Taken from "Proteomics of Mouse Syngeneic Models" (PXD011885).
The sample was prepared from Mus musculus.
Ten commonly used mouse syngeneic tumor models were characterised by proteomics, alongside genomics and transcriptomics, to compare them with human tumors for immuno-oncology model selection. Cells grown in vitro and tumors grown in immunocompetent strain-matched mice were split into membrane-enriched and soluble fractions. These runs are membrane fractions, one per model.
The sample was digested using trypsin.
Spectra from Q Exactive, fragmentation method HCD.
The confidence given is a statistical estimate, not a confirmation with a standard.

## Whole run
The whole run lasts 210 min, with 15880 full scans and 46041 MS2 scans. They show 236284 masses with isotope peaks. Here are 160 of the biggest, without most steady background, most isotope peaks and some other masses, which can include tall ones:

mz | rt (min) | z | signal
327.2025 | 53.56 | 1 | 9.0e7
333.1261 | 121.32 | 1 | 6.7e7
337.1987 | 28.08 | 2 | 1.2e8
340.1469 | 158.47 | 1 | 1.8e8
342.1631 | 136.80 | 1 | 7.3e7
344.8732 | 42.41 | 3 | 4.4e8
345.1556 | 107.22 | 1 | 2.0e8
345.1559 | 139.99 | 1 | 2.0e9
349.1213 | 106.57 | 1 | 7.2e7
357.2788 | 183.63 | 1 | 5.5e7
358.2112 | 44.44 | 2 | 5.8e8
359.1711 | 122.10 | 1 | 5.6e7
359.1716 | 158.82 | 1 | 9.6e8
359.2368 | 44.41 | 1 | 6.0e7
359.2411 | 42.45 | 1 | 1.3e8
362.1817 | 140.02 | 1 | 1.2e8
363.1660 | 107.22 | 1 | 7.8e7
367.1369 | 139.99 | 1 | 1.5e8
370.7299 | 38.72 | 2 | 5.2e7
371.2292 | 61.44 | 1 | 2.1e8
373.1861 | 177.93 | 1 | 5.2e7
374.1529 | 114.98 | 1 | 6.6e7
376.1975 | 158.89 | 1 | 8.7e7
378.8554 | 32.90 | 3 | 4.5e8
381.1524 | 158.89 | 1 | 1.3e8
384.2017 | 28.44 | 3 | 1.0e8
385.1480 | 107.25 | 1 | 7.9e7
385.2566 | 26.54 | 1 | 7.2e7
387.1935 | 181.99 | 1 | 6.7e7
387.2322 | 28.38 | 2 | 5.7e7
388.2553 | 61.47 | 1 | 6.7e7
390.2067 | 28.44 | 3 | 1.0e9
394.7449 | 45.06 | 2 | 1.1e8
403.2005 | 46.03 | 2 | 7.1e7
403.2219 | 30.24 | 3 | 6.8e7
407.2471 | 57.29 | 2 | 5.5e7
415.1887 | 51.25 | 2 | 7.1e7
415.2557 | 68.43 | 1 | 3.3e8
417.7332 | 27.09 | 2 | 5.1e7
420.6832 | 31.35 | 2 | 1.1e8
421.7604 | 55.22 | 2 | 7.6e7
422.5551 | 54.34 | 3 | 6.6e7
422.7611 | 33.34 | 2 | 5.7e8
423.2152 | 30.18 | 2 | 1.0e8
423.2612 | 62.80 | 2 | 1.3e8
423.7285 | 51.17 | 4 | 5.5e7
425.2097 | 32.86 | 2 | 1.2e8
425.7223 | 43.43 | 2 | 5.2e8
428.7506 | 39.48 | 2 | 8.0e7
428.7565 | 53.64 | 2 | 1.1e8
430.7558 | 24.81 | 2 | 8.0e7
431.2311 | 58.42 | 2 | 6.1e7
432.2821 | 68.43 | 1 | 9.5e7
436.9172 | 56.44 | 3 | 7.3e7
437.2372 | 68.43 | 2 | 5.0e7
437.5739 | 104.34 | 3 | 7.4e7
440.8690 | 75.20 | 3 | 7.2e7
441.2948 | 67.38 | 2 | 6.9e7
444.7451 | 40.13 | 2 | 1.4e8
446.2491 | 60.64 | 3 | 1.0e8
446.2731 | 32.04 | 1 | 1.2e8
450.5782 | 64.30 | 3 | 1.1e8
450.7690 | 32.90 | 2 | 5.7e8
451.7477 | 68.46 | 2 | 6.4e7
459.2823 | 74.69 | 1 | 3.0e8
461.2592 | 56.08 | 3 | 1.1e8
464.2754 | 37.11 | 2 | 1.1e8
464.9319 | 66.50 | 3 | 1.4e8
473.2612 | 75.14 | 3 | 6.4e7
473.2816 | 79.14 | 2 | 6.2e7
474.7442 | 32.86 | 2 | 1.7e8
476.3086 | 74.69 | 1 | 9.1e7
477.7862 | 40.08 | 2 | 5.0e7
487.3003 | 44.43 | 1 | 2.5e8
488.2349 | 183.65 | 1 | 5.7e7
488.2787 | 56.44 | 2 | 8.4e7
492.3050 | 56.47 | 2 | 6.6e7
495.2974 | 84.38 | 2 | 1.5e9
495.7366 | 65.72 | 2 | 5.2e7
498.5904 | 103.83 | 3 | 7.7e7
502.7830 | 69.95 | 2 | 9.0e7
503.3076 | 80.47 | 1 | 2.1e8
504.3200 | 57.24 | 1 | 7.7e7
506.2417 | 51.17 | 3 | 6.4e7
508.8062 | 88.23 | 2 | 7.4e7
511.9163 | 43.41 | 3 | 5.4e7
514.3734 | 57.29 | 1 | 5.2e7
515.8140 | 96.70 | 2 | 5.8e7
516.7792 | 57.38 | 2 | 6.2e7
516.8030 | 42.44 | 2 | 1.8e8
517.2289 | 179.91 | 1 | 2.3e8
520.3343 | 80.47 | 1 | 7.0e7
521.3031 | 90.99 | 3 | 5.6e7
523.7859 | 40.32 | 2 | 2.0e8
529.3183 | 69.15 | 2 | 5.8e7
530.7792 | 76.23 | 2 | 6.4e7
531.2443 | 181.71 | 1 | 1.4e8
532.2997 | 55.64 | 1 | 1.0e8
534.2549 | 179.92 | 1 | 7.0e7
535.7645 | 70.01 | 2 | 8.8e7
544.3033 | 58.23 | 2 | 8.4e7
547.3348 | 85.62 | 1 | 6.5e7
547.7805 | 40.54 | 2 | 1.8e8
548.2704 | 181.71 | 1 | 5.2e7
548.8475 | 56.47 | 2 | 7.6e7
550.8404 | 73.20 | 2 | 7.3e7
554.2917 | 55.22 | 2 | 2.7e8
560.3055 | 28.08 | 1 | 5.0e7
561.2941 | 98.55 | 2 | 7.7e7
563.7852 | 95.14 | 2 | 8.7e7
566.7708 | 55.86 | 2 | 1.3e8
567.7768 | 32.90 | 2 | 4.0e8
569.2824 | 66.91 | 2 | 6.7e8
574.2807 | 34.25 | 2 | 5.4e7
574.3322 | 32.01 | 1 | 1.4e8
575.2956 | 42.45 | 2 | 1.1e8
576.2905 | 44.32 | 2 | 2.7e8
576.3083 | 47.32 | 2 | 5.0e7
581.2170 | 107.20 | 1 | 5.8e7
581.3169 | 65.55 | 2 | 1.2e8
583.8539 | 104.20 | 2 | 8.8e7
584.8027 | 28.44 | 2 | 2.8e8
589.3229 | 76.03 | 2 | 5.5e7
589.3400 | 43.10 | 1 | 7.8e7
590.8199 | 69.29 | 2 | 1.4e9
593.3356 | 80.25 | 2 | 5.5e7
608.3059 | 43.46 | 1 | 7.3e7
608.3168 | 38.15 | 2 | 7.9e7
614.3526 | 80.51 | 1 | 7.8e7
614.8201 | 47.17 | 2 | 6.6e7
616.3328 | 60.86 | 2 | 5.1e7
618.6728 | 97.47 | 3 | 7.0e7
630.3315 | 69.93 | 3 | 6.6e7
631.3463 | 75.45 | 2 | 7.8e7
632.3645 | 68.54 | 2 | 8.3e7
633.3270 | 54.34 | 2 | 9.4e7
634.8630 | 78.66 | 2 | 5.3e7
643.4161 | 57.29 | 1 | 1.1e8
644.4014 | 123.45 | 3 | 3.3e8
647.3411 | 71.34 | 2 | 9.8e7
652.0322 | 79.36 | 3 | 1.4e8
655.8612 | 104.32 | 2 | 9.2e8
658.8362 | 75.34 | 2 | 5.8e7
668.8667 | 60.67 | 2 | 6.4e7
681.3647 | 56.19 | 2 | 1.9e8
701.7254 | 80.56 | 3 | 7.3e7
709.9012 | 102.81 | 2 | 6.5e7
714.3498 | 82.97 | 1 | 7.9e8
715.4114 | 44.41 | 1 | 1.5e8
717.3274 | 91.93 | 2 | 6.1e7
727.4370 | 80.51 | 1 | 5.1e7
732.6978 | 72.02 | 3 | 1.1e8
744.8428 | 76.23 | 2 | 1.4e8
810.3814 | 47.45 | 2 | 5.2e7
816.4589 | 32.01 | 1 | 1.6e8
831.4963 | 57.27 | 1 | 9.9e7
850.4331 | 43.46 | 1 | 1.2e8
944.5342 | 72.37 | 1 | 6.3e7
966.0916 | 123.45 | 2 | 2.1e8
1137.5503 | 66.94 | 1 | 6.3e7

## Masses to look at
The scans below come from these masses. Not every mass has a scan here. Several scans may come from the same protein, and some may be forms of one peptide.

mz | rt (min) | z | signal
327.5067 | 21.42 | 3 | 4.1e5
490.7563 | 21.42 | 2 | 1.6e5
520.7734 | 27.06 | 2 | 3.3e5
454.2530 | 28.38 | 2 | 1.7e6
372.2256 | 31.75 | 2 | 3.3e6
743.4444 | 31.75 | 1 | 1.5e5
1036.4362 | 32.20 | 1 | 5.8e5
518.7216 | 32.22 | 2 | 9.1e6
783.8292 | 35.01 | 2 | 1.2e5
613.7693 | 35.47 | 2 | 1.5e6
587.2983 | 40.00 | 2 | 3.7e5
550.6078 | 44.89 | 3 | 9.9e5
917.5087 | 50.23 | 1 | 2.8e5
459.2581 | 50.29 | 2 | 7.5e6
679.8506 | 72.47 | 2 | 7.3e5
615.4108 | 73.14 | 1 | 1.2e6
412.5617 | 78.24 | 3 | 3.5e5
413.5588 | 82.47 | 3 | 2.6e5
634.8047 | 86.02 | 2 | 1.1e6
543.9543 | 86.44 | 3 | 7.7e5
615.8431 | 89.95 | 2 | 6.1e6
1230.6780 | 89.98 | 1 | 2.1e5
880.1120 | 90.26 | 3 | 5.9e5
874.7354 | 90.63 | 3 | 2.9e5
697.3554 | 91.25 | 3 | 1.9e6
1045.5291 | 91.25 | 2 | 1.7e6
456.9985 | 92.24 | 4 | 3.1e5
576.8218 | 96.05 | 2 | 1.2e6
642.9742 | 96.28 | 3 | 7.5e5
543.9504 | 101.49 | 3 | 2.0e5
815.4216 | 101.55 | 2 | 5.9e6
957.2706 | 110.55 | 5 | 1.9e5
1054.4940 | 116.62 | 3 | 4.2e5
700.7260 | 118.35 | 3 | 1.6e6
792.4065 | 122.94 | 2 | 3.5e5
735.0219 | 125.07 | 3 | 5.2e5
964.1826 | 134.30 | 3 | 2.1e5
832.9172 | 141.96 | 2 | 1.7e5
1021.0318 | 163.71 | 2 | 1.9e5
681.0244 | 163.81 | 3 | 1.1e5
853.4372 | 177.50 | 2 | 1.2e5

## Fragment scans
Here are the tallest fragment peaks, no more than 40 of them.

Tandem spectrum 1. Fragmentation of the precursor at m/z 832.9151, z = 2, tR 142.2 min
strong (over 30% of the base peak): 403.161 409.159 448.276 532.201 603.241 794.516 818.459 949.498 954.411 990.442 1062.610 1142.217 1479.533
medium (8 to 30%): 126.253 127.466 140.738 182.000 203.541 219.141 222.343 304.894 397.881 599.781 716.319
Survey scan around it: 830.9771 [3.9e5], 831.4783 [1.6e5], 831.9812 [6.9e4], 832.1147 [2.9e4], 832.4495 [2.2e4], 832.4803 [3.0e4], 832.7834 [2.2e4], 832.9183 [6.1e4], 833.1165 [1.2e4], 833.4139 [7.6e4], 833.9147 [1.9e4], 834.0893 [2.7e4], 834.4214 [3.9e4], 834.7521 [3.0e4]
Peptide call: [Gln->pyro-Glu]-QYQEALMQLESTLK
Confidence: probable
Source protein: Cytochrome P450 20A1 (Cyp20a1, Q8BKE6)
Fragment matches:
448.276: y4
818.459: y7
949.498: y8
403.161: b3
532.201: b4
603.241: b5
716.319: b6

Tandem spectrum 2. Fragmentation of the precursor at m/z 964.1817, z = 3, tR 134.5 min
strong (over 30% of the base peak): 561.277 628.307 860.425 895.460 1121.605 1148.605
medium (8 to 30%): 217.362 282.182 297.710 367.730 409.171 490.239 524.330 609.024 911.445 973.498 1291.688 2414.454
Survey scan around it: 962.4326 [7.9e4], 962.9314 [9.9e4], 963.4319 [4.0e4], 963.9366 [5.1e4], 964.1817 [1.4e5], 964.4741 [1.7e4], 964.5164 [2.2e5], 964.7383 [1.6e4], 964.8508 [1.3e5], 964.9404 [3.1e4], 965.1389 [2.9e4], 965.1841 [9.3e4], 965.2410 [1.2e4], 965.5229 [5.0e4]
Peptide call: DRGEAVPLGPGVPALVANGFLALDASNNR
Confidence: probable
Source protein: Uncharacterized protein KIAA2013 (Kiaa2013, Q91X21)
Fragment matches:
490.239: y4
561.277: y5
860.425: y8
973.498: y9
628.307: b6
895.460: b9
1148.605: b12
282.182: PAL internal

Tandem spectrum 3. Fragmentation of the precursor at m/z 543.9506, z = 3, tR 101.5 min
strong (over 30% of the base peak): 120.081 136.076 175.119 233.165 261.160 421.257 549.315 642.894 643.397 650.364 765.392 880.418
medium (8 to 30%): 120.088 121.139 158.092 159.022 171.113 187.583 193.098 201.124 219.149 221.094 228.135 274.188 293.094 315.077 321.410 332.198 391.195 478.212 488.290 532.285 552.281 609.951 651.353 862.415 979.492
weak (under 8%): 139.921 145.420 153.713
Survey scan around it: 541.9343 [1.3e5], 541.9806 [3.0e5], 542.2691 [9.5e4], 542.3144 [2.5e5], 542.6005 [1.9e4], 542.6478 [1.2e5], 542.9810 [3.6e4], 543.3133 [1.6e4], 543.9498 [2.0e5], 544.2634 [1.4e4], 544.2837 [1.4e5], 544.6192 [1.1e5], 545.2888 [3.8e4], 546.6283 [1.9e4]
Peptide call: FIAVGYVDDTQFVR
Confidence: secure
Source protein: H-2 class I histocompatibility antigen, K-D alpha chain (H2-K1, P01902)
Fragment matches:
175.119: y1
274.188: y2
421.257: y3
549.315: y4
650.364: y5
765.392: y6
880.418: y7
979.492: y8
261.160: b2
332.198: b3
488.290: b5
651.353: b6
158.092: y1-NH3
532.285: y4-NH3
862.415: y7-H2O
233.165: a2
171.113: AV internal
193.098: GY-CO internal
221.094: GY internal
228.135: AVG internal
120.081: imm(F)
136.076: imm(Y)

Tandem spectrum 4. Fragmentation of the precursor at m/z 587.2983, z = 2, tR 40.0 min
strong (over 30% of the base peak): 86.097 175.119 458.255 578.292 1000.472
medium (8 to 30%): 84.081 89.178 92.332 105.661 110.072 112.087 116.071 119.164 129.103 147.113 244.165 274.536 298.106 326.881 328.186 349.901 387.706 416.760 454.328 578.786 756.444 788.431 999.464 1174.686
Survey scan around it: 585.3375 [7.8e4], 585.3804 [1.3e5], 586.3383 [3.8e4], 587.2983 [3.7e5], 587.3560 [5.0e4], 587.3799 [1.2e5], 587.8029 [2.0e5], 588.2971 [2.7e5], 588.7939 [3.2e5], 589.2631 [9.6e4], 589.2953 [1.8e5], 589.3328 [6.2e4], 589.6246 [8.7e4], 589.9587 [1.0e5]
Peptide call: not identified

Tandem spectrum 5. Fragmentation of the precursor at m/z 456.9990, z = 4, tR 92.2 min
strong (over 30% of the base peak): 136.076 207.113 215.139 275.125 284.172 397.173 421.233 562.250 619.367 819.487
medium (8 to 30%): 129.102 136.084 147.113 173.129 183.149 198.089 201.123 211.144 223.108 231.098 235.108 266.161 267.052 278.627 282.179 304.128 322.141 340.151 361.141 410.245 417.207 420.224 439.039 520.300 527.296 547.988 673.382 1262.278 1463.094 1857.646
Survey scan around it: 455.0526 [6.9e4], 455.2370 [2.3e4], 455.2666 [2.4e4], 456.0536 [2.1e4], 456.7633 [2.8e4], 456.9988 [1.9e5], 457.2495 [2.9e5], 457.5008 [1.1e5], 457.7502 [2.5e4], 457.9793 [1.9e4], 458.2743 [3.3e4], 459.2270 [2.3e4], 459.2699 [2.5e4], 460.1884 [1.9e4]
Peptide call: EEVGFPIAYSIVVHHK
Confidence: secure
Source protein: Beta-1,3-galactosyl-O-glycosyl-glycoprotein beta-1,6-N-acetylglucosaminyltransferase (Gcnt1, Q09324)
Fragment matches:
147.113: y1
284.172: y2
421.233: y3
520.300: y4
619.367: y5
819.487: y7
410.245: y7^2
527.296: y9^2
562.250: b5
129.102: y1-H2O
266.161: y2-H2O
340.151: b3-H2O
397.173: b4-H2O
231.098: a2
173.129: SI-CO internal
183.149: PI-CO internal
201.123: SI internal
207.113: AY-CO internal
211.144: PI internal
235.108: AY internal
275.125: HH internal
282.179: PIA internal
304.128: AYS-H2O internal
322.141: AYS internal
136.076: imm(Y)

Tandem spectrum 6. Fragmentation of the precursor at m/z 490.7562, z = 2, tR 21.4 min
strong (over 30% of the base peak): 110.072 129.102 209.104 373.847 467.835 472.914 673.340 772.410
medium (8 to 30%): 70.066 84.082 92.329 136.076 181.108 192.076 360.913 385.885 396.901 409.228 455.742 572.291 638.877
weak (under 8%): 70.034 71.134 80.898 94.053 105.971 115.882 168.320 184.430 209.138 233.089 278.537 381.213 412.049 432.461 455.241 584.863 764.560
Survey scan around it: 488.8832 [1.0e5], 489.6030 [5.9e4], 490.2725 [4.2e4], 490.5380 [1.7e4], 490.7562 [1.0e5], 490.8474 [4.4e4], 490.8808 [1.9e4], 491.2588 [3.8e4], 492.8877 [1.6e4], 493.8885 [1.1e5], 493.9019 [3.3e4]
Peptide call: AHVTYHPR
Confidence: probable
Source protein: H-2 class I histocompatibility antigen, K-D alpha chain (H2-K1, P01902)
Fragment matches:
409.228: y3
673.340: y5
772.410: y6
455.241: y7^2
209.104: b2
572.291: b5
181.108: a2
70.066: imm(P)
110.072: imm(H)
136.076: imm(Y)

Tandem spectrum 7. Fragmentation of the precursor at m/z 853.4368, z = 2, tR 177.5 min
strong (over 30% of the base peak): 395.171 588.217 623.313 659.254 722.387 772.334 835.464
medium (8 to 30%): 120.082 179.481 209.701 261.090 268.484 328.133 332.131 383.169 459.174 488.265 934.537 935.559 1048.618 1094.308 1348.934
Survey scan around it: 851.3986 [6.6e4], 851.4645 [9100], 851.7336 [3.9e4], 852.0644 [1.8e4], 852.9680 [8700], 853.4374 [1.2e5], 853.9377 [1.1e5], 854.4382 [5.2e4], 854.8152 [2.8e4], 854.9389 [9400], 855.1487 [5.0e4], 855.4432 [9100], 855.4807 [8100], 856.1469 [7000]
Peptide call: C[Pyro-carbamidomethyl]ALMEALVLVSNQFK
Confidence: favoured
Source protein: Exportin-5 (Xpo5, Q924C1), if the peptide is right
Fragment matches:
623.313: y5
722.387: y6
835.464: y7
934.537: y8
328.133: b3
459.174: b4
588.217: b5
659.254: b6
772.334: b7
261.090: ME internal
332.131: MEA internal
120.082: imm(F)

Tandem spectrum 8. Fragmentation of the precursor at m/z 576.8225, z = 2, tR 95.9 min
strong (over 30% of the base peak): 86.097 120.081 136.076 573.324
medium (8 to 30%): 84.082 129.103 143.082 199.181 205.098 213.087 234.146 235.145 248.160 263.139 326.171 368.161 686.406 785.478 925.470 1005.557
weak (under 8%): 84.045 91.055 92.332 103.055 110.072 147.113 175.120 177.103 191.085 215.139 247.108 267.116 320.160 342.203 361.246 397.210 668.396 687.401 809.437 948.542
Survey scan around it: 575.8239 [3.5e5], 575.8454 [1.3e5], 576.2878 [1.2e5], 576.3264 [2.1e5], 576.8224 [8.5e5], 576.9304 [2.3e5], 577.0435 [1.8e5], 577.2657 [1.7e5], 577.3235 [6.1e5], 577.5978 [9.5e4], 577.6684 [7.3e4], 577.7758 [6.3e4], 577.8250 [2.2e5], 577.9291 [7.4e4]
Peptide call: FGYVLPDITK
Confidence: secure
Source protein: Large ribosomal subunit protein uL15m (Mrpl15, Q9CPR5)
Fragment matches:
147.113: y1
248.160: y2
361.246: y3
573.324: y5
686.406: y6
785.478: y7
948.542: y8
1005.557: y9
205.098: b2
368.161: b3
129.103: y1-H2O
668.396: y6-H2O
177.103: a2
213.087: PD internal
215.139: IT internal
235.145: YV-CO internal
263.139: YV internal
320.160: GYV internal
326.171: LPD internal
84.082: imm(K-NH3)
86.097: imm(L/I)
120.081: imm(F)
136.076: imm(Y)

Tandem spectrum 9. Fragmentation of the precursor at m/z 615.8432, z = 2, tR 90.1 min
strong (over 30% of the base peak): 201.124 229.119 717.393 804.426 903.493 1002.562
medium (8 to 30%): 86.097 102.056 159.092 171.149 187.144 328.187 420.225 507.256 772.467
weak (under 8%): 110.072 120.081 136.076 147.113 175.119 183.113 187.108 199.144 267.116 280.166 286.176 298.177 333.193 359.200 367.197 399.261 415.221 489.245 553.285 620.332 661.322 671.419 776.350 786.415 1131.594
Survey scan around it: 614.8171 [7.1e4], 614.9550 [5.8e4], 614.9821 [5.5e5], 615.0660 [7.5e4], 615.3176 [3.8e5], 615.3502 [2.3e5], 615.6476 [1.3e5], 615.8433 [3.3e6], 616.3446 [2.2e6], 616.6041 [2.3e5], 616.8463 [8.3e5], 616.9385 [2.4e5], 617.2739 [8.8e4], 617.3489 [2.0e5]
Peptide call: VEVVSPLSSWK
Confidence: secure
Source protein: GPI-anchor transamidase component PIGU (Pigu, Q8K358)
Fragment matches:
147.113: y1
333.193: y2
420.225: y3
507.256: y4
717.393: y6
359.200: y6^2
804.426: y7
903.493: y8
1002.562: y9
229.119: b2
328.187: b3
489.245: y4-H2O
786.415: y7-H2O
201.124: a2
171.149: VV-CO internal
187.108: VS internal
199.144: VV internal
280.166: SPL-H2O internal
286.176: VVS internal
298.177: SPL internal
415.221: EVVS internal
86.097: imm(L/I)
102.056: imm(E)
159.092: imm(W)

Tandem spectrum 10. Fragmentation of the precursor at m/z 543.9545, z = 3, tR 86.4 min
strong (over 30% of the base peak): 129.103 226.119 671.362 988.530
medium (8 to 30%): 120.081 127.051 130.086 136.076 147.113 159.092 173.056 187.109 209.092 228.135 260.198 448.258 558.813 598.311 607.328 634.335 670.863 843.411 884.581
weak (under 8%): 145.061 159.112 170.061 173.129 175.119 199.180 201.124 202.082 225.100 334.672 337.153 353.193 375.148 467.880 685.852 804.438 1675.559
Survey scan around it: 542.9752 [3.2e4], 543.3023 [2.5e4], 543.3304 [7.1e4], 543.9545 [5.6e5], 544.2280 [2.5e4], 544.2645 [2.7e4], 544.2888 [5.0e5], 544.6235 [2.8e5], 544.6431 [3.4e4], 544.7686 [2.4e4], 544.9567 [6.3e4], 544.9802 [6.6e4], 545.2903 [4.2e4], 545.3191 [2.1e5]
Peptide call: GDVQNKPSGLWGMLK
Confidence: secure
Source protein: Golgi pH regulator (Gpr89, Q8BS95)
Fragment matches:
147.113: y1
260.198: y2
448.258: y4
634.335: y5
804.438: y7
988.530: y9
558.813: y10^2
173.056: b2
129.103: y1-H2O
130.086: y1-NH3
607.328: y11-NH3^2
670.863: y12-H2O^2
671.362: y12-NH3^2
145.061: a2
228.135: VQ internal
375.148: WGM internal
159.092: imm(W)

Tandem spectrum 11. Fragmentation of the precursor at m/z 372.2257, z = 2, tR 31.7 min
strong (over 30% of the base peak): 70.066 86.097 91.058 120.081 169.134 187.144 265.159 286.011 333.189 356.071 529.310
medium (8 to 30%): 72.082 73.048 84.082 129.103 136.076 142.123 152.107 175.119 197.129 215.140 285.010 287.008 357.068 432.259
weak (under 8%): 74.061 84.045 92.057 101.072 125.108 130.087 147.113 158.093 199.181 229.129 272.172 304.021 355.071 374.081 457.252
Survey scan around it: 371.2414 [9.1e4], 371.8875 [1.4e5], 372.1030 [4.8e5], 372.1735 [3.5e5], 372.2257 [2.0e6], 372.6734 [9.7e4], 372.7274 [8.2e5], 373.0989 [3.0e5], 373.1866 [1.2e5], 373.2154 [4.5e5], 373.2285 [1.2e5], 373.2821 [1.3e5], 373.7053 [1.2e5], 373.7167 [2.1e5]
Peptide call: LTPVSAR
Confidence: probable
Source protein: Cytochrome P450 20A1 (Cyp20a1, Q8BKE6)
Fragment matches:
175.119: y1
333.189: y3
432.259: y4
529.310: y5
265.159: y5^2
215.140: b2
158.093: y1-NH3
229.129: y2-NH3
197.129: b2-H2O
187.144: a2
70.066: imm(P)
72.082: imm(V)
74.061: imm(T)
86.097: imm(L/I)

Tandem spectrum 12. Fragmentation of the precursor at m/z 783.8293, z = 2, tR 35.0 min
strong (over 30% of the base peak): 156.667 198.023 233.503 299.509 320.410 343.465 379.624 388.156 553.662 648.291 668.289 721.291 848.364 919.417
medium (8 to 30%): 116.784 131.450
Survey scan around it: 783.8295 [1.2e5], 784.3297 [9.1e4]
Peptide call: TDSSQEAEAQANC[Carbamidomethyl]R
Confidence: uncertain
Source protein: Exportin-5 (Xpo5, Q924C1), if the peptide is right
Fragment matches:
648.291: y5
848.364: y7
919.417: y8

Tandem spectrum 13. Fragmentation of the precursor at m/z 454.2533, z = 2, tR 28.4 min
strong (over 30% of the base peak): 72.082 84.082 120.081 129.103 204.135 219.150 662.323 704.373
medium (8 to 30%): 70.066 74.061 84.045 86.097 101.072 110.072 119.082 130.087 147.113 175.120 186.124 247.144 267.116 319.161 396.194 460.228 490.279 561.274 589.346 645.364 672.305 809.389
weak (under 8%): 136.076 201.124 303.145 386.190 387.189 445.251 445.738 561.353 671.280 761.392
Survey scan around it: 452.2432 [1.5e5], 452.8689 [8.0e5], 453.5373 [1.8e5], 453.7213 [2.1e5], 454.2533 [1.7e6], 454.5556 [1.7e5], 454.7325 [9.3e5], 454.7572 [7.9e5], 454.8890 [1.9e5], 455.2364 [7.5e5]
Peptide call: RYAVVDGK
Confidence: probable
Source protein: a variant or close relative of Beta-1,3-galactosyl-O-glycosyl-glycoprotein beta-1,6-N-acetylglucosaminyltransferase (Gcnt1, Q09324)
Fragment matches:
147.113: y1
204.135: y2
319.161: y3
490.279: b4
589.346: b5
704.373: b6
761.392: b7
129.103: y1-H2O
130.087: y1-NH3
186.124: y2-H2O
303.145: b2-NH3
561.353: a5
445.251: p-H2O^2
445.738: p-NH3^2
72.082: imm(V)
84.082: imm(K-NH3)
136.076: imm(Y)

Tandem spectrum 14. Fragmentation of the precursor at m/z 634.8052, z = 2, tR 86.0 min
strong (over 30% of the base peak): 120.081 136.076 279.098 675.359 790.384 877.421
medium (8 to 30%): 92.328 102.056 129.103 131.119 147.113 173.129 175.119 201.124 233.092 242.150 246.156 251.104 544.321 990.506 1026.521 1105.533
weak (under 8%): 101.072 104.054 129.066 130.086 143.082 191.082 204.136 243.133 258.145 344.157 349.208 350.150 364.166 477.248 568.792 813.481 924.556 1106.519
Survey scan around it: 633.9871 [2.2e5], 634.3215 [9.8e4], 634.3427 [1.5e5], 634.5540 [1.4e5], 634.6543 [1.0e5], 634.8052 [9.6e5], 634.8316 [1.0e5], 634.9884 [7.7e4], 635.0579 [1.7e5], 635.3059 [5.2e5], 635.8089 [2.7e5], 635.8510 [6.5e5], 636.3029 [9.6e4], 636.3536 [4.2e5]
Peptide call: YDLSDMNAIAR
Confidence: secure
Source protein: Beta-1,3-galactosyl-O-glycosyl-glycoprotein beta-1,6-N-acetylglucosaminyltransferase (Gcnt1, Q09324)
Fragment matches:
175.119: y1
246.156: y2
544.321: y5
675.359: y6
790.384: y7
877.421: y8
990.506: y9
1105.533: y10
279.098: b2
251.104: a2
173.129: LS-CO internal
201.124: LS internal
104.054: imm(M)
136.076: imm(Y)

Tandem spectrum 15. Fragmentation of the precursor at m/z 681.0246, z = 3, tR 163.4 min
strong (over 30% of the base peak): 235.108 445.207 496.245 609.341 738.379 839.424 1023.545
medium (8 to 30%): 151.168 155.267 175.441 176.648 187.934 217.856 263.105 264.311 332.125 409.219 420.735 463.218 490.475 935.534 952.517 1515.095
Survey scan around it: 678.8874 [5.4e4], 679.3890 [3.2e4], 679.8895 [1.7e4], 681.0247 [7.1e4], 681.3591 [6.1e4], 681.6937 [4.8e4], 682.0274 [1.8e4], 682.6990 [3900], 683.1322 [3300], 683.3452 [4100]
Peptide call: DFSLILDDVAITELSFSR
Confidence: secure
Source protein: Prohibitin-2 (Phb2, O35129)
Fragment matches:
409.219: y3
496.245: y4
609.341: y5
738.379: y6
839.424: y7
952.517: y8
1023.545: y9
263.105: b2
463.218: b4
332.125: b3-H2O
445.207: b4-H2O
235.108: a2

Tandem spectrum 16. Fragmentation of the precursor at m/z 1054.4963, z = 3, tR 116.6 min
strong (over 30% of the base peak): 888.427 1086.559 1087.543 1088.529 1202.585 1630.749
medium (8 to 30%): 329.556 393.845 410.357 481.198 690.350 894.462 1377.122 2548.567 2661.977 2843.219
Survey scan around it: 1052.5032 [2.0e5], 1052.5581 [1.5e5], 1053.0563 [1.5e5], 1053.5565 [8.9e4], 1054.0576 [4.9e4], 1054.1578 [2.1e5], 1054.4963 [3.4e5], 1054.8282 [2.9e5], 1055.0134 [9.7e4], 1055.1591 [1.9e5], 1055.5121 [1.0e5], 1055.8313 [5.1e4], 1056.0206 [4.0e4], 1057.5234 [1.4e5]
Peptide call: STYEEFVEGTGSLEEDTSLPEGLKDWNK isolated at M+1
Confidence: uncertain
Source protein: Mitochondrial inner membrane m-AAA protease component AFG3L1 (Afg3l1, Q920A7), if the peptide is right
Fragment matches:
690.350: y5
1086.559: y9
1088.529: y20^2
1202.585: y22^2
481.198: b4

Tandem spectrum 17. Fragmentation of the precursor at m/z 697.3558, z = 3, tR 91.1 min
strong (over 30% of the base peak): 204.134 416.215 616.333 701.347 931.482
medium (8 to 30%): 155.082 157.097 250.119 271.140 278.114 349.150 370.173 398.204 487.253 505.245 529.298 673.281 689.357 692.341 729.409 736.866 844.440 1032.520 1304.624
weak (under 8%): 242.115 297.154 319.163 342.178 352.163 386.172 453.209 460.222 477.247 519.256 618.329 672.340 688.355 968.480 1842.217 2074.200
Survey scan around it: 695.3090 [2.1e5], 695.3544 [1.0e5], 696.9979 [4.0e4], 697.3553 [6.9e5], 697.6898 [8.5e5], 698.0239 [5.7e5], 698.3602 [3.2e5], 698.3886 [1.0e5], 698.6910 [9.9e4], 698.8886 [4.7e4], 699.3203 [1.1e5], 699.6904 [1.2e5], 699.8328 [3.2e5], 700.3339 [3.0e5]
Peptide call: GVNYALAPGSQTSDLSLPDGK
Confidence: secure
Source protein: H-2 class I histocompatibility antigen, K-D alpha chain (H2-K1, P01902)
Fragment matches:
204.134: y2
319.163: y3
416.215: y4
529.298: y5
616.333: y6
729.409: y7
844.440: y8
931.482: y9
1032.520: y10
1304.624: y13
701.347: y14^2
736.866: y15^2
157.097: b2
271.140: b3
505.245: b5
618.329: b6
689.357: b7
398.204: y4-H2O
692.341: y14-H2O^2
672.340: b7-NH3
477.247: a5
155.082: PG internal
242.115: PGS internal
250.119: NY-CO internal
278.114: NY internal
349.150: NYA internal
370.173: PGSQ internal

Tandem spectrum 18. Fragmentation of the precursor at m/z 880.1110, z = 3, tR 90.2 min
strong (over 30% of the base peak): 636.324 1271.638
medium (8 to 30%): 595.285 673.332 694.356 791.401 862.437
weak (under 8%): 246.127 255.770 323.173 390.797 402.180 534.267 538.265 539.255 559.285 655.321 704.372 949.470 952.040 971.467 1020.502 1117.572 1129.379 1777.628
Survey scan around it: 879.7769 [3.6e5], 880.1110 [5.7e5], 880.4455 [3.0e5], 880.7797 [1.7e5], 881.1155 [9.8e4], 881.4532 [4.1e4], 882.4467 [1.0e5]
Peptide call: C[Carbamidomethyl]LQLGTPGSGPAAGVPGPASASGLSAGSGR isolated at M+1
Confidence: probable
Source protein: Uncharacterized protein KIAA2013 (Kiaa2013, Q91X21)
Fragment matches:
534.267: y6
704.372: y8
791.401: y9
862.437: y10
949.470: y11
1020.502: y12
1117.572: y13
559.285: y13^2
1271.638: y15
636.324: y15^2
402.180: b3
673.332: b6
971.467: b10
655.321: b6-H2O
246.127: a2
323.173: PGPA internal

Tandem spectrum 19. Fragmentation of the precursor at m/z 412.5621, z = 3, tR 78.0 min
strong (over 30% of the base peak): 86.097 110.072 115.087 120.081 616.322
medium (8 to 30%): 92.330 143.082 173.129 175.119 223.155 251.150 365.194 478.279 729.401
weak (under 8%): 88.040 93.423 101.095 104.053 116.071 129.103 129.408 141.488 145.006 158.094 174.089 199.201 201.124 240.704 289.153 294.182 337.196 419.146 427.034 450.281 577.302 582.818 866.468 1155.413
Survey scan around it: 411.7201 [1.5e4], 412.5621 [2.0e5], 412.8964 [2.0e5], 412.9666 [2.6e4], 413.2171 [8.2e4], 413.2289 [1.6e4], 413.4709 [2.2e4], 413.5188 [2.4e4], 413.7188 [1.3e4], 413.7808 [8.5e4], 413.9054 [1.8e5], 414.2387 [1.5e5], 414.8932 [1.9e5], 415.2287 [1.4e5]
Peptide call: AAGGLHLPSWAR
Confidence: secure
Source protein: Uncharacterized protein KIAA2013 (Kiaa2013, Q91X21)
Fragment matches:
175.119: y1
616.322: y5
729.401: y6
866.468: y7
582.818: y11^2
143.082: b2
158.094: y1-NH3
115.087: a2
223.155: LH-CO internal
251.150: LH internal
365.194: GGLH internal
86.097: imm(L/I)
110.072: imm(H)

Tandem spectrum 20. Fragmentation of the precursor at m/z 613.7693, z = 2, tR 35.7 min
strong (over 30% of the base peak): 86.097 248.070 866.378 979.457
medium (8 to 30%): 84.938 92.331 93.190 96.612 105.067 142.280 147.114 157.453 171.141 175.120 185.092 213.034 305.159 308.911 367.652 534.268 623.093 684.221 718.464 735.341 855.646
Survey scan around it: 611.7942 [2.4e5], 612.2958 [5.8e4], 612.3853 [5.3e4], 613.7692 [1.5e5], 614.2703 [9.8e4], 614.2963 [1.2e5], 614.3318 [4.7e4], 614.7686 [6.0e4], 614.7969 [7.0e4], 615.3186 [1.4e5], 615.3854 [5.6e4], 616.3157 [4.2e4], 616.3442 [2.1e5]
Peptide call: SC[Carbamidomethyl]IMNSGASGSR
Confidence: probable
Source protein: Disintegrin and metalloproteinase domain-containing protein 9 (Adam9, Q61072)
Fragment matches:
175.120: y1
534.268: y6
735.341: y8
866.378: y9
979.457: y10
248.070: b2
86.097: imm(L/I)

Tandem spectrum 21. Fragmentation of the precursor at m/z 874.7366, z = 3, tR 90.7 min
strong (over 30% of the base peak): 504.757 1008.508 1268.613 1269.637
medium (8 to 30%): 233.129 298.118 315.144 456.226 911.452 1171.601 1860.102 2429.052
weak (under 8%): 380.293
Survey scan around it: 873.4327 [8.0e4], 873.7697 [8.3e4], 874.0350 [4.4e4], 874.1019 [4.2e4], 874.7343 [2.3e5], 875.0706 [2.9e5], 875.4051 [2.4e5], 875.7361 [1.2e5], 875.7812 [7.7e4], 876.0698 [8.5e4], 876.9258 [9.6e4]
Peptide call: WQYFEGDVSNGAPYPPC[Carbamidomethyl]SGVHVR
Confidence: uncertain
Source protein: a variant or close relative of Beta-1,3-galactosyl-O-glycosyl-glycoprotein beta-1,6-N-acetylglucosaminyltransferase (Gcnt1, Q09324), if the peptide is right
Fragment matches:
911.452: y8
456.226: y8^2
1008.508: y9
504.757: y9^2
1268.613: y11
315.144: b2
298.118: b2-NH3

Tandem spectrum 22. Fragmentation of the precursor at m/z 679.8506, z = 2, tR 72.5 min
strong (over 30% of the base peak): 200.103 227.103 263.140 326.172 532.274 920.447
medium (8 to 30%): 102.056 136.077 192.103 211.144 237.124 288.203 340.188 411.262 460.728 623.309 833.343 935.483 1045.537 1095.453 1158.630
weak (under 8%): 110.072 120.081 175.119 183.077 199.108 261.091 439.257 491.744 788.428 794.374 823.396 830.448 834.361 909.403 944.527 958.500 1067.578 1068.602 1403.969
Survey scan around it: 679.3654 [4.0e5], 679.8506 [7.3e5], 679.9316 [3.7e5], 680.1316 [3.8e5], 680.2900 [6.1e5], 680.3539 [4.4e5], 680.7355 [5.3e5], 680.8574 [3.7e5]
Peptide call: IPEVPGSFPSSNK
Confidence: probable
Source protein: Beta-1,3-galactosyl-O-glycosyl-glycoprotein beta-1,6-N-acetylglucosaminyltransferase (Gcnt1, Q09324)
Fragment matches:
532.274: y5
823.396: y8
920.447: y9
460.728: y9^2
623.309: y12^2
211.144: b2
340.188: b3
439.257: b4
411.262: a4
326.172: PEV internal
102.056: imm(E)
120.081: imm(F)

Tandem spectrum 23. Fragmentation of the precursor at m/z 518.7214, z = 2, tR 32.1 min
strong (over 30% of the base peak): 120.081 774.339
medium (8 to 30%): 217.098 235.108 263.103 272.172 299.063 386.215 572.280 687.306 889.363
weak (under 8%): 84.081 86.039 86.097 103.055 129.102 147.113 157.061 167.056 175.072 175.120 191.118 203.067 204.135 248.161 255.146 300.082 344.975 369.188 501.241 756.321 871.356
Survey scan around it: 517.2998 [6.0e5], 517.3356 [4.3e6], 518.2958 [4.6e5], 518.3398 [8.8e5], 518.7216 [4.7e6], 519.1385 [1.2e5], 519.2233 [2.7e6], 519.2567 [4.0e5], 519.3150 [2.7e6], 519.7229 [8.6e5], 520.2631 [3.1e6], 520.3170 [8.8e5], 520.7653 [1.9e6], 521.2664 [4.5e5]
Peptide call: FDSDADNPR
Confidence: secure
Source protein: H-2 class I histocompatibility antigen, K-D alpha chain (H2-K1, P01902)
Fragment matches:
175.120: y1
272.172: y2
386.215: y3
501.241: y4
572.280: y5
687.306: y6
774.339: y7
889.363: y8
263.103: b2
255.146: y2-NH3
369.188: y3-NH3
756.321: y7-H2O
871.356: y8-H2O
235.108: a2
175.072: DS-CO internal
203.067: DS internal
120.081: imm(F)

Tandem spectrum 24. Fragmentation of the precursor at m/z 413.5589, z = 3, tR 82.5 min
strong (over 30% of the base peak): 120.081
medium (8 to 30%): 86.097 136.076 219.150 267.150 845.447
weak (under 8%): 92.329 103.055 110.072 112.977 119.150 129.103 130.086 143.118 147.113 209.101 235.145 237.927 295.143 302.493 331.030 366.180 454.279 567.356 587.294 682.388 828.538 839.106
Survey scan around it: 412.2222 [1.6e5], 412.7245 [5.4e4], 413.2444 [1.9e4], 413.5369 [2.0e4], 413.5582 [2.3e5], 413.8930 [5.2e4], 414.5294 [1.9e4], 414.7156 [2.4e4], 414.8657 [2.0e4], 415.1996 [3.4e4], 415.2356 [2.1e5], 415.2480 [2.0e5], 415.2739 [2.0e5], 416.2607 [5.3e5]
Peptide call: FFVYDLHAVK
Confidence: secure
Source protein: Ubiquitin-associated domain-containing protein 2 (Ubac2, Q8R1K1)
Fragment matches:
147.113: y1
454.279: y4
567.356: y5
682.388: y6
845.447: y7
295.143: b2
129.103: y1-H2O
130.086: y1-NH3
267.150: a2
209.101: HA internal
86.097: imm(L/I)
110.072: imm(H)
120.081: imm(F)
136.076: imm(Y)

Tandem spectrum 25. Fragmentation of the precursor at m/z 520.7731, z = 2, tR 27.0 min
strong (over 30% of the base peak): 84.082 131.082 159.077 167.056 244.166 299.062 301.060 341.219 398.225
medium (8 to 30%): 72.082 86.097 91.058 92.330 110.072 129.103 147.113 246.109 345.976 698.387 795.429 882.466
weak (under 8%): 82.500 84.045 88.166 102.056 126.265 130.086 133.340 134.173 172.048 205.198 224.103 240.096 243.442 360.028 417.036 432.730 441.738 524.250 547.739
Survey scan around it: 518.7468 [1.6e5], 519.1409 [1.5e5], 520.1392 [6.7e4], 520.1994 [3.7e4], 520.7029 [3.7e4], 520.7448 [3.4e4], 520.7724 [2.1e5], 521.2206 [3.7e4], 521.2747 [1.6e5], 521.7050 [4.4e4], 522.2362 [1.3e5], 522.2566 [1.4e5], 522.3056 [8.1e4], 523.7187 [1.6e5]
Peptide call: SASPGNSVPPK
Confidence: secure
Source protein: Mitochondrial inner membrane m-AAA protease component AFG3L1 (Afg3l1, Q920A7)
Fragment matches:
147.113: y1
244.166: y2
341.219: y3
698.387: y7
795.429: y8
398.225: y8^2
882.466: y9
441.738: y9^2
159.077: b2
246.109: b3
129.103: y1-H2O
130.086: y1-NH3
432.730: y9-H2O^2
131.082: a2
72.082: imm(V)
84.082: imm(K-NH3)

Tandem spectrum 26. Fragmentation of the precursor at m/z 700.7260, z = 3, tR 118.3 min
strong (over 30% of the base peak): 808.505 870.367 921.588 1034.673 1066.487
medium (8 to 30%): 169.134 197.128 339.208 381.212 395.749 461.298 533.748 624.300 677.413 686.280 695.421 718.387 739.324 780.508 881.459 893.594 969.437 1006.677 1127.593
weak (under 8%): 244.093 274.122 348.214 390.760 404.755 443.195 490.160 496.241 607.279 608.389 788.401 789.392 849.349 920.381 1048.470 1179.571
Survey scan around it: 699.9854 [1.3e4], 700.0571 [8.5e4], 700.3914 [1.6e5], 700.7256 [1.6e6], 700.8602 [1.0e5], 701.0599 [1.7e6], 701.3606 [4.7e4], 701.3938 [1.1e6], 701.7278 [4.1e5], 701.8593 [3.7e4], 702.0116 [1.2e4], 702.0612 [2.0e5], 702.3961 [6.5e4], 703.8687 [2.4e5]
Peptide call: RPILQSLLLPVMDQDYAK
Confidence: secure
Source protein: ER membrane protein complex subunit 1 (Emc1, Q8C7X2)
Fragment matches:
381.212: y3
496.241: y4
624.300: y5
739.324: y6
870.367: y7
969.437: y8
1066.487: y9
533.748: y9^2
1179.571: y10
608.389: b5
695.421: b6
348.214: b6^2
808.505: b7
404.755: b7^2
921.588: b8
461.298: b8^2
1034.673: b9
1048.470: y9-H2O
677.413: b6-H2O
339.208: b6-H2O^2
395.749: b7-H2O^2
780.508: a7
893.594: a8
1006.677: a9
169.134: PV-CO internal
197.128: PV internal
244.093: DQ internal
443.195: PVMD internal
490.160: MDQD internal
686.280: PVMDQD internal

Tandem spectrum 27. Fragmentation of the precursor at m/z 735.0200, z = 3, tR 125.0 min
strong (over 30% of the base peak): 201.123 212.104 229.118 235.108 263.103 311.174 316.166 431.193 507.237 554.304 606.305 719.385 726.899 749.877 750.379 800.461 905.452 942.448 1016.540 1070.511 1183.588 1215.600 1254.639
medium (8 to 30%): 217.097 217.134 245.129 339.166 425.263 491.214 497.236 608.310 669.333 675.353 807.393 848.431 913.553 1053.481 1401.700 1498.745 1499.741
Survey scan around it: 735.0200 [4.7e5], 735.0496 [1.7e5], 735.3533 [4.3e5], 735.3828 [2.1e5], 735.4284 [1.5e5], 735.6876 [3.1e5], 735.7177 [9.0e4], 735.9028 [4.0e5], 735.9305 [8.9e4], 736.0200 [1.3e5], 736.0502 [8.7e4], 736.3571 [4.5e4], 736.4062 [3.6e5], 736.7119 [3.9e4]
Peptide call: FDIDVDPFAIQC[Carbamidomethyl]LDEHLR
Confidence: probable
Source protein: a variant or close relative of Beta-1,3-galactosyl-O-glycosyl-glycoprotein beta-1,6-N-acetylglucosaminyltransferase (Gcnt1, Q09324)
Fragment matches:
425.263: y3
554.304: y4
669.333: y5
942.448: y7
1070.511: y8
1183.588: y9
1254.639: y10
1401.700: y11
1498.745: y12
749.877: y12^2
807.393: y13^2
263.103: b2
491.214: b4
1053.481: y8-NH3
235.108: a2
316.166: PFA internal
431.193: DPFA internal
750.379: y12^2 isotope

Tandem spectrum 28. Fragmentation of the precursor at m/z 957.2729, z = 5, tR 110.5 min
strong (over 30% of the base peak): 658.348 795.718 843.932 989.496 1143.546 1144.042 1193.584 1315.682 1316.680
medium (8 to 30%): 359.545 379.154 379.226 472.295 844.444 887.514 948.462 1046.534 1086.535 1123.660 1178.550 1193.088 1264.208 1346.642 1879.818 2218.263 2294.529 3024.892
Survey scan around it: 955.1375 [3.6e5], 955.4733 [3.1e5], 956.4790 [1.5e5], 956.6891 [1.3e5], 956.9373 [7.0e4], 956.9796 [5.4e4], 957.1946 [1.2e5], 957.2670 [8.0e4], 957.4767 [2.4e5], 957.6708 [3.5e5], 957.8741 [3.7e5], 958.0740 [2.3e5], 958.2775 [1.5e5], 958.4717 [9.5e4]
Peptide call: TFTSQHFVQTPNKPDVTNENVFC[Carbamidomethyl]IYQSAVNPPHYELIYQR
Confidence: uncertain
Source protein: Transmembrane protein 209 (Tmem209, Q8BRG8), if the peptide is right
Fragment matches:
1315.682: y10
658.348: y10^2
843.932: y14^2
989.496: y16^2
948.462: b8
1086.535: b19^2
1143.546: b20^2
1193.088: b21^2
795.718: b21^3
1346.642: b23^2
1144.042: b20^2 isotope
1316.680: y10 isotope

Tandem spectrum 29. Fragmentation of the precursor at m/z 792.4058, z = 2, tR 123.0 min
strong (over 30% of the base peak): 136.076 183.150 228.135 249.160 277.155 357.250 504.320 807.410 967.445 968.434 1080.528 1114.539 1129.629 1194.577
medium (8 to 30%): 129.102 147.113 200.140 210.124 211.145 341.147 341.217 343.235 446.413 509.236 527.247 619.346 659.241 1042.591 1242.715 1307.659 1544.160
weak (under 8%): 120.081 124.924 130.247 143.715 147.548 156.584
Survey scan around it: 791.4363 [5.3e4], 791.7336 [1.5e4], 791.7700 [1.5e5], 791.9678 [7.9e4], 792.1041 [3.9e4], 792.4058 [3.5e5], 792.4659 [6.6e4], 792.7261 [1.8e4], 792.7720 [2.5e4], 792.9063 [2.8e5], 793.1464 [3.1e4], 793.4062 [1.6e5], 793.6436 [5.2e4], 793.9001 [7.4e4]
Peptide call: YLINLC[Carbamidomethyl]GMDFPIK
Confidence: secure
Source protein: Beta-1,3-galactosyl-O-glycosyl-glycoprotein beta-1,6-N-acetylglucosaminyltransferase (Gcnt1, Q09324)
Fragment matches:
147.113: y1
357.250: y3
504.320: y4
619.346: y5
807.410: y7
967.445: y8
1080.528: y9
1194.577: y10
1307.659: y11
277.155: b2
129.102: y1-H2O
249.160: a2
183.150: PI-CO internal
200.140: IN-CO internal
211.145: PI internal
228.135: IN internal
341.217: LIN internal
120.081: imm(F)
136.076: imm(Y)

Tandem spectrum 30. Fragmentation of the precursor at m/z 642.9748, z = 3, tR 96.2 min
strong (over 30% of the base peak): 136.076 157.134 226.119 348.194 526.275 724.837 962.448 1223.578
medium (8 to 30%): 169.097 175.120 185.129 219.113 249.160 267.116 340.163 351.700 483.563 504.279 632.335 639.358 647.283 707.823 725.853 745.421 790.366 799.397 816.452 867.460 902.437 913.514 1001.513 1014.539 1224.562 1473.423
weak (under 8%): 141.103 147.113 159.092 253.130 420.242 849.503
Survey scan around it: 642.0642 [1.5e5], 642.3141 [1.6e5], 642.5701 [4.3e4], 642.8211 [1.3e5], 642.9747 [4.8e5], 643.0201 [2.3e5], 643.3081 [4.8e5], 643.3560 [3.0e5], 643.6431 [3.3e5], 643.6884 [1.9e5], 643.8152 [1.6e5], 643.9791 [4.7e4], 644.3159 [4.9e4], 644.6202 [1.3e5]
Peptide call: AIYMPQNFYC[Carbamidomethyl]IHVDR
Confidence: secure
Source protein: Beta-1,3-galactosyl-O-glycosyl-glycoprotein beta-1,6-N-acetylglucosaminyltransferase (Gcnt1, Q09324)
Fragment matches:
175.120: y1
526.275: y4
639.358: y5
799.397: y6
962.448: y7
1223.578: y9
724.837: y11^2
790.366: y12^2
185.129: b2
348.194: b3
157.134: a2
226.119: PQ internal
340.163: PQN internal
136.076: imm(Y)

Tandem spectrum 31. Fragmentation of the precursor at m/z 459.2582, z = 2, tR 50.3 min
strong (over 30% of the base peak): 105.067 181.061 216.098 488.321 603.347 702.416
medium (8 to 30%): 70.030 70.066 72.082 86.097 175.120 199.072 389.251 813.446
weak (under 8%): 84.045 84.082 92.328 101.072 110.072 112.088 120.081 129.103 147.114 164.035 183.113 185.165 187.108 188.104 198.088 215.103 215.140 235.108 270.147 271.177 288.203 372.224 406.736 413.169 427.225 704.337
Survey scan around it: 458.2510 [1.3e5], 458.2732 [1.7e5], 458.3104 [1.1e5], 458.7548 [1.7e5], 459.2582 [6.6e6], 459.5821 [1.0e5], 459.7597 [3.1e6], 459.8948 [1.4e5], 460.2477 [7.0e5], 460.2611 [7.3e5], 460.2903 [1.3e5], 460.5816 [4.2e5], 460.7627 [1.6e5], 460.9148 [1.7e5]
Peptide call: SQVDVTLR
Confidence: secure
Source protein: H-2 class I histocompatibility antigen, K-D alpha chain (H2-K1, P01902)
Fragment matches:
175.120: y1
288.203: y2
389.251: y3
488.321: y4
603.347: y5
702.416: y6
216.098: b2
271.177: y2-NH3
372.224: y3-NH3
813.446: y7-NH3
406.736: y7-H2O^2
198.088: b2-H2O
199.072: b2-NH3
413.169: b4-NH3
188.104: a2
187.108: VD-CO internal
215.103: VD internal
215.140: TL internal
72.082: imm(V)
84.045: imm(Q-NH3)
86.097: imm(L/I)
101.072: imm(Q)
112.088: imm(R-NH3)

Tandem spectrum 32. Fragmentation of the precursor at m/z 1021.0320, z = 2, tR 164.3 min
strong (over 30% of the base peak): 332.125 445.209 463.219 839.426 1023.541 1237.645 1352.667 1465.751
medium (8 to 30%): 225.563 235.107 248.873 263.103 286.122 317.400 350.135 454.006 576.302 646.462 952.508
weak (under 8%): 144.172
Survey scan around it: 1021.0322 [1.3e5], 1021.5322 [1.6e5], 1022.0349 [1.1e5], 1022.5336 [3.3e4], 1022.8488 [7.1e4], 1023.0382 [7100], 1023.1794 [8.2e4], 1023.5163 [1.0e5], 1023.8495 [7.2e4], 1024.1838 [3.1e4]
Same neutral mass as scan 15, in a different charge state. Shared peaks include scan 15's b2, b4, y7, y8 and y9.
Peptide call: DFSLILDDVAITELSFSR
Confidence: secure
Source protein: Prohibitin-2 (Phb2, O35129)
Fragment matches:
839.426: y7
952.508: y8
1023.541: y9
1237.645: y11
1352.667: y12
1465.751: y13
263.103: b2
350.135: b3
463.219: b4
576.302: b5
332.125: b3-H2O
445.209: b4-H2O
235.107: a2

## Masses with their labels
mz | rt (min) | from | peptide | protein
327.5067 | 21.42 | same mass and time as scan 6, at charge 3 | AHVTYHPR | H2-K1
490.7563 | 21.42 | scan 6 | AHVTYHPR | H2-K1
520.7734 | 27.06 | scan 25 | SASPGNSVPPK | Afg3l1
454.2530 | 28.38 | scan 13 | RYAVVDGK | a variant or close relative of Gcnt1
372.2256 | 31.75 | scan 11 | LTPVSAR | Cyp20a1
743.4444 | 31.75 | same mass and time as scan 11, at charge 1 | LTPVSAR | Cyp20a1
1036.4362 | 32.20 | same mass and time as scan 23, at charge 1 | FDSDADNPR | H2-K1
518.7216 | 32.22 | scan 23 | FDSDADNPR | H2-K1
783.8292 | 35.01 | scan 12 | TDSSQEAEAQANC[Carbamidomethyl]R (uncertain) | Xpo5, if the peptide is right
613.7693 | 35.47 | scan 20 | SC[Carbamidomethyl]IMNSGASGSR | Adam9
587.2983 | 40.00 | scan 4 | unlabelled | -
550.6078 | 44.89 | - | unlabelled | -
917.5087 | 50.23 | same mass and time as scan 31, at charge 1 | SQVDVTLR | H2-K1
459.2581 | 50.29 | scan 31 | SQVDVTLR | H2-K1
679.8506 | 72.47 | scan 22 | IPEVPGSFPSSNK | Gcnt1
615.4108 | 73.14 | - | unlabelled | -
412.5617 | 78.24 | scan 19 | AAGGLHLPSWAR | Kiaa2013
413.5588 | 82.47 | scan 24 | FFVYDLHAVK | Ubac2
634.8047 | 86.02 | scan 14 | YDLSDMNAIAR | Gcnt1
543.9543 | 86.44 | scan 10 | GDVQNKPSGLWGMLK | Gpr89
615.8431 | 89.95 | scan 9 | VEVVSPLSSWK | Pigu
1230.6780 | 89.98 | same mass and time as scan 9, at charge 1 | VEVVSPLSSWK | Pigu
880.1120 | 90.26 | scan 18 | C[Carbamidomethyl]LQLGTPGSGPAAGVPGPASASGLSAGSGR isolated at M+1 | Kiaa2013
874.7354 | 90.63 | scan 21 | WQYFEGDVSNGAPYPPC[Carbamidomethyl]SGVHVR (uncertain) | a variant or close relative of Gcnt1, if the peptide is right
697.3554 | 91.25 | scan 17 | GVNYALAPGSQTSDLSLPDGK | H2-K1
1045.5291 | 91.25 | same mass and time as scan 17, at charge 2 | GVNYALAPGSQTSDLSLPDGK | H2-K1
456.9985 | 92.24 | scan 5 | EEVGFPIAYSIVVHHK | Gcnt1
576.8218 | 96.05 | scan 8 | FGYVLPDITK | Mrpl15
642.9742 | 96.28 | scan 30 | AIYMPQNFYC[Carbamidomethyl]IHVDR | Gcnt1
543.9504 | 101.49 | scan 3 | FIAVGYVDDTQFVR | H2-K1
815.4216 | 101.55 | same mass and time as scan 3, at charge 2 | FIAVGYVDDTQFVR | H2-K1
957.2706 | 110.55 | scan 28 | TFTSQHFVQTPNKPDVTNENVFC[Carbamidomethyl]IYQSAVNPPHYELIYQR (uncertain) | Tmem209, if the peptide is right
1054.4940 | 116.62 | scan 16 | STYEEFVEGTGSLEEDTSLPEGLKDWNK isolated at M+1 (uncertain) | Afg3l1, if the peptide is right
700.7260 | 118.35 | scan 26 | RPILQSLLLPVMDQDYAK | Emc1
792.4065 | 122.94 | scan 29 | YLINLC[Carbamidomethyl]GMDFPIK | Gcnt1
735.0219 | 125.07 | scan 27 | FDIDVDPFAIQC[Carbamidomethyl]LDEHLR | a variant or close relative of Gcnt1
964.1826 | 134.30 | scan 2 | DRGEAVPLGPGVPALVANGFLALDASNNR | Kiaa2013
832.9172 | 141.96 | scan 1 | [Gln->pyro-Glu]-QYQEALMQLESTLK | Cyp20a1
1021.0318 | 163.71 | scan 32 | DFSLILDDVAITELSFSR | Phb2
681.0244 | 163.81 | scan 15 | DFSLILDDVAITELSFSR | Phb2
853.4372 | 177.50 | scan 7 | C[Pyro-carbamidomethyl]ALMEALVLVSNQFK (uncertain) | Xpo5, if the peptide is right

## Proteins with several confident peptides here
- Scans 1 and 11: 2 peptides of Cytochrome P450 20A1 (Cyp20a1, Q8BKE6). These scans cover residues 223-236 and 339-345 of its 462 residues.
- Scans 2, 18 and 19: 3 peptides of Uncharacterized protein KIAA2013 (Kiaa2013, Q91X21). These scans cover residues 43-54, 78-106 and 154-183 of its 634 residues.
- Scans 3, 6, 17, 23 and 31: 5 peptides of H-2 class I histocompatibility antigen, K-D alpha chain (H2-K1, P01902). These scans cover residues 43-65, 208-223 and 338-358 of its 368 residues.
- Scans 5, 13, 14, 22, 27, 29 and 30: 7 peptides of Beta-1,3-galactosyl-O-glycosyl-glycoprotein beta-1,6-N-acetylglucosaminyltransferase (Gcnt1, Q09324) or of its close relatives. Scan 21 may belong here too.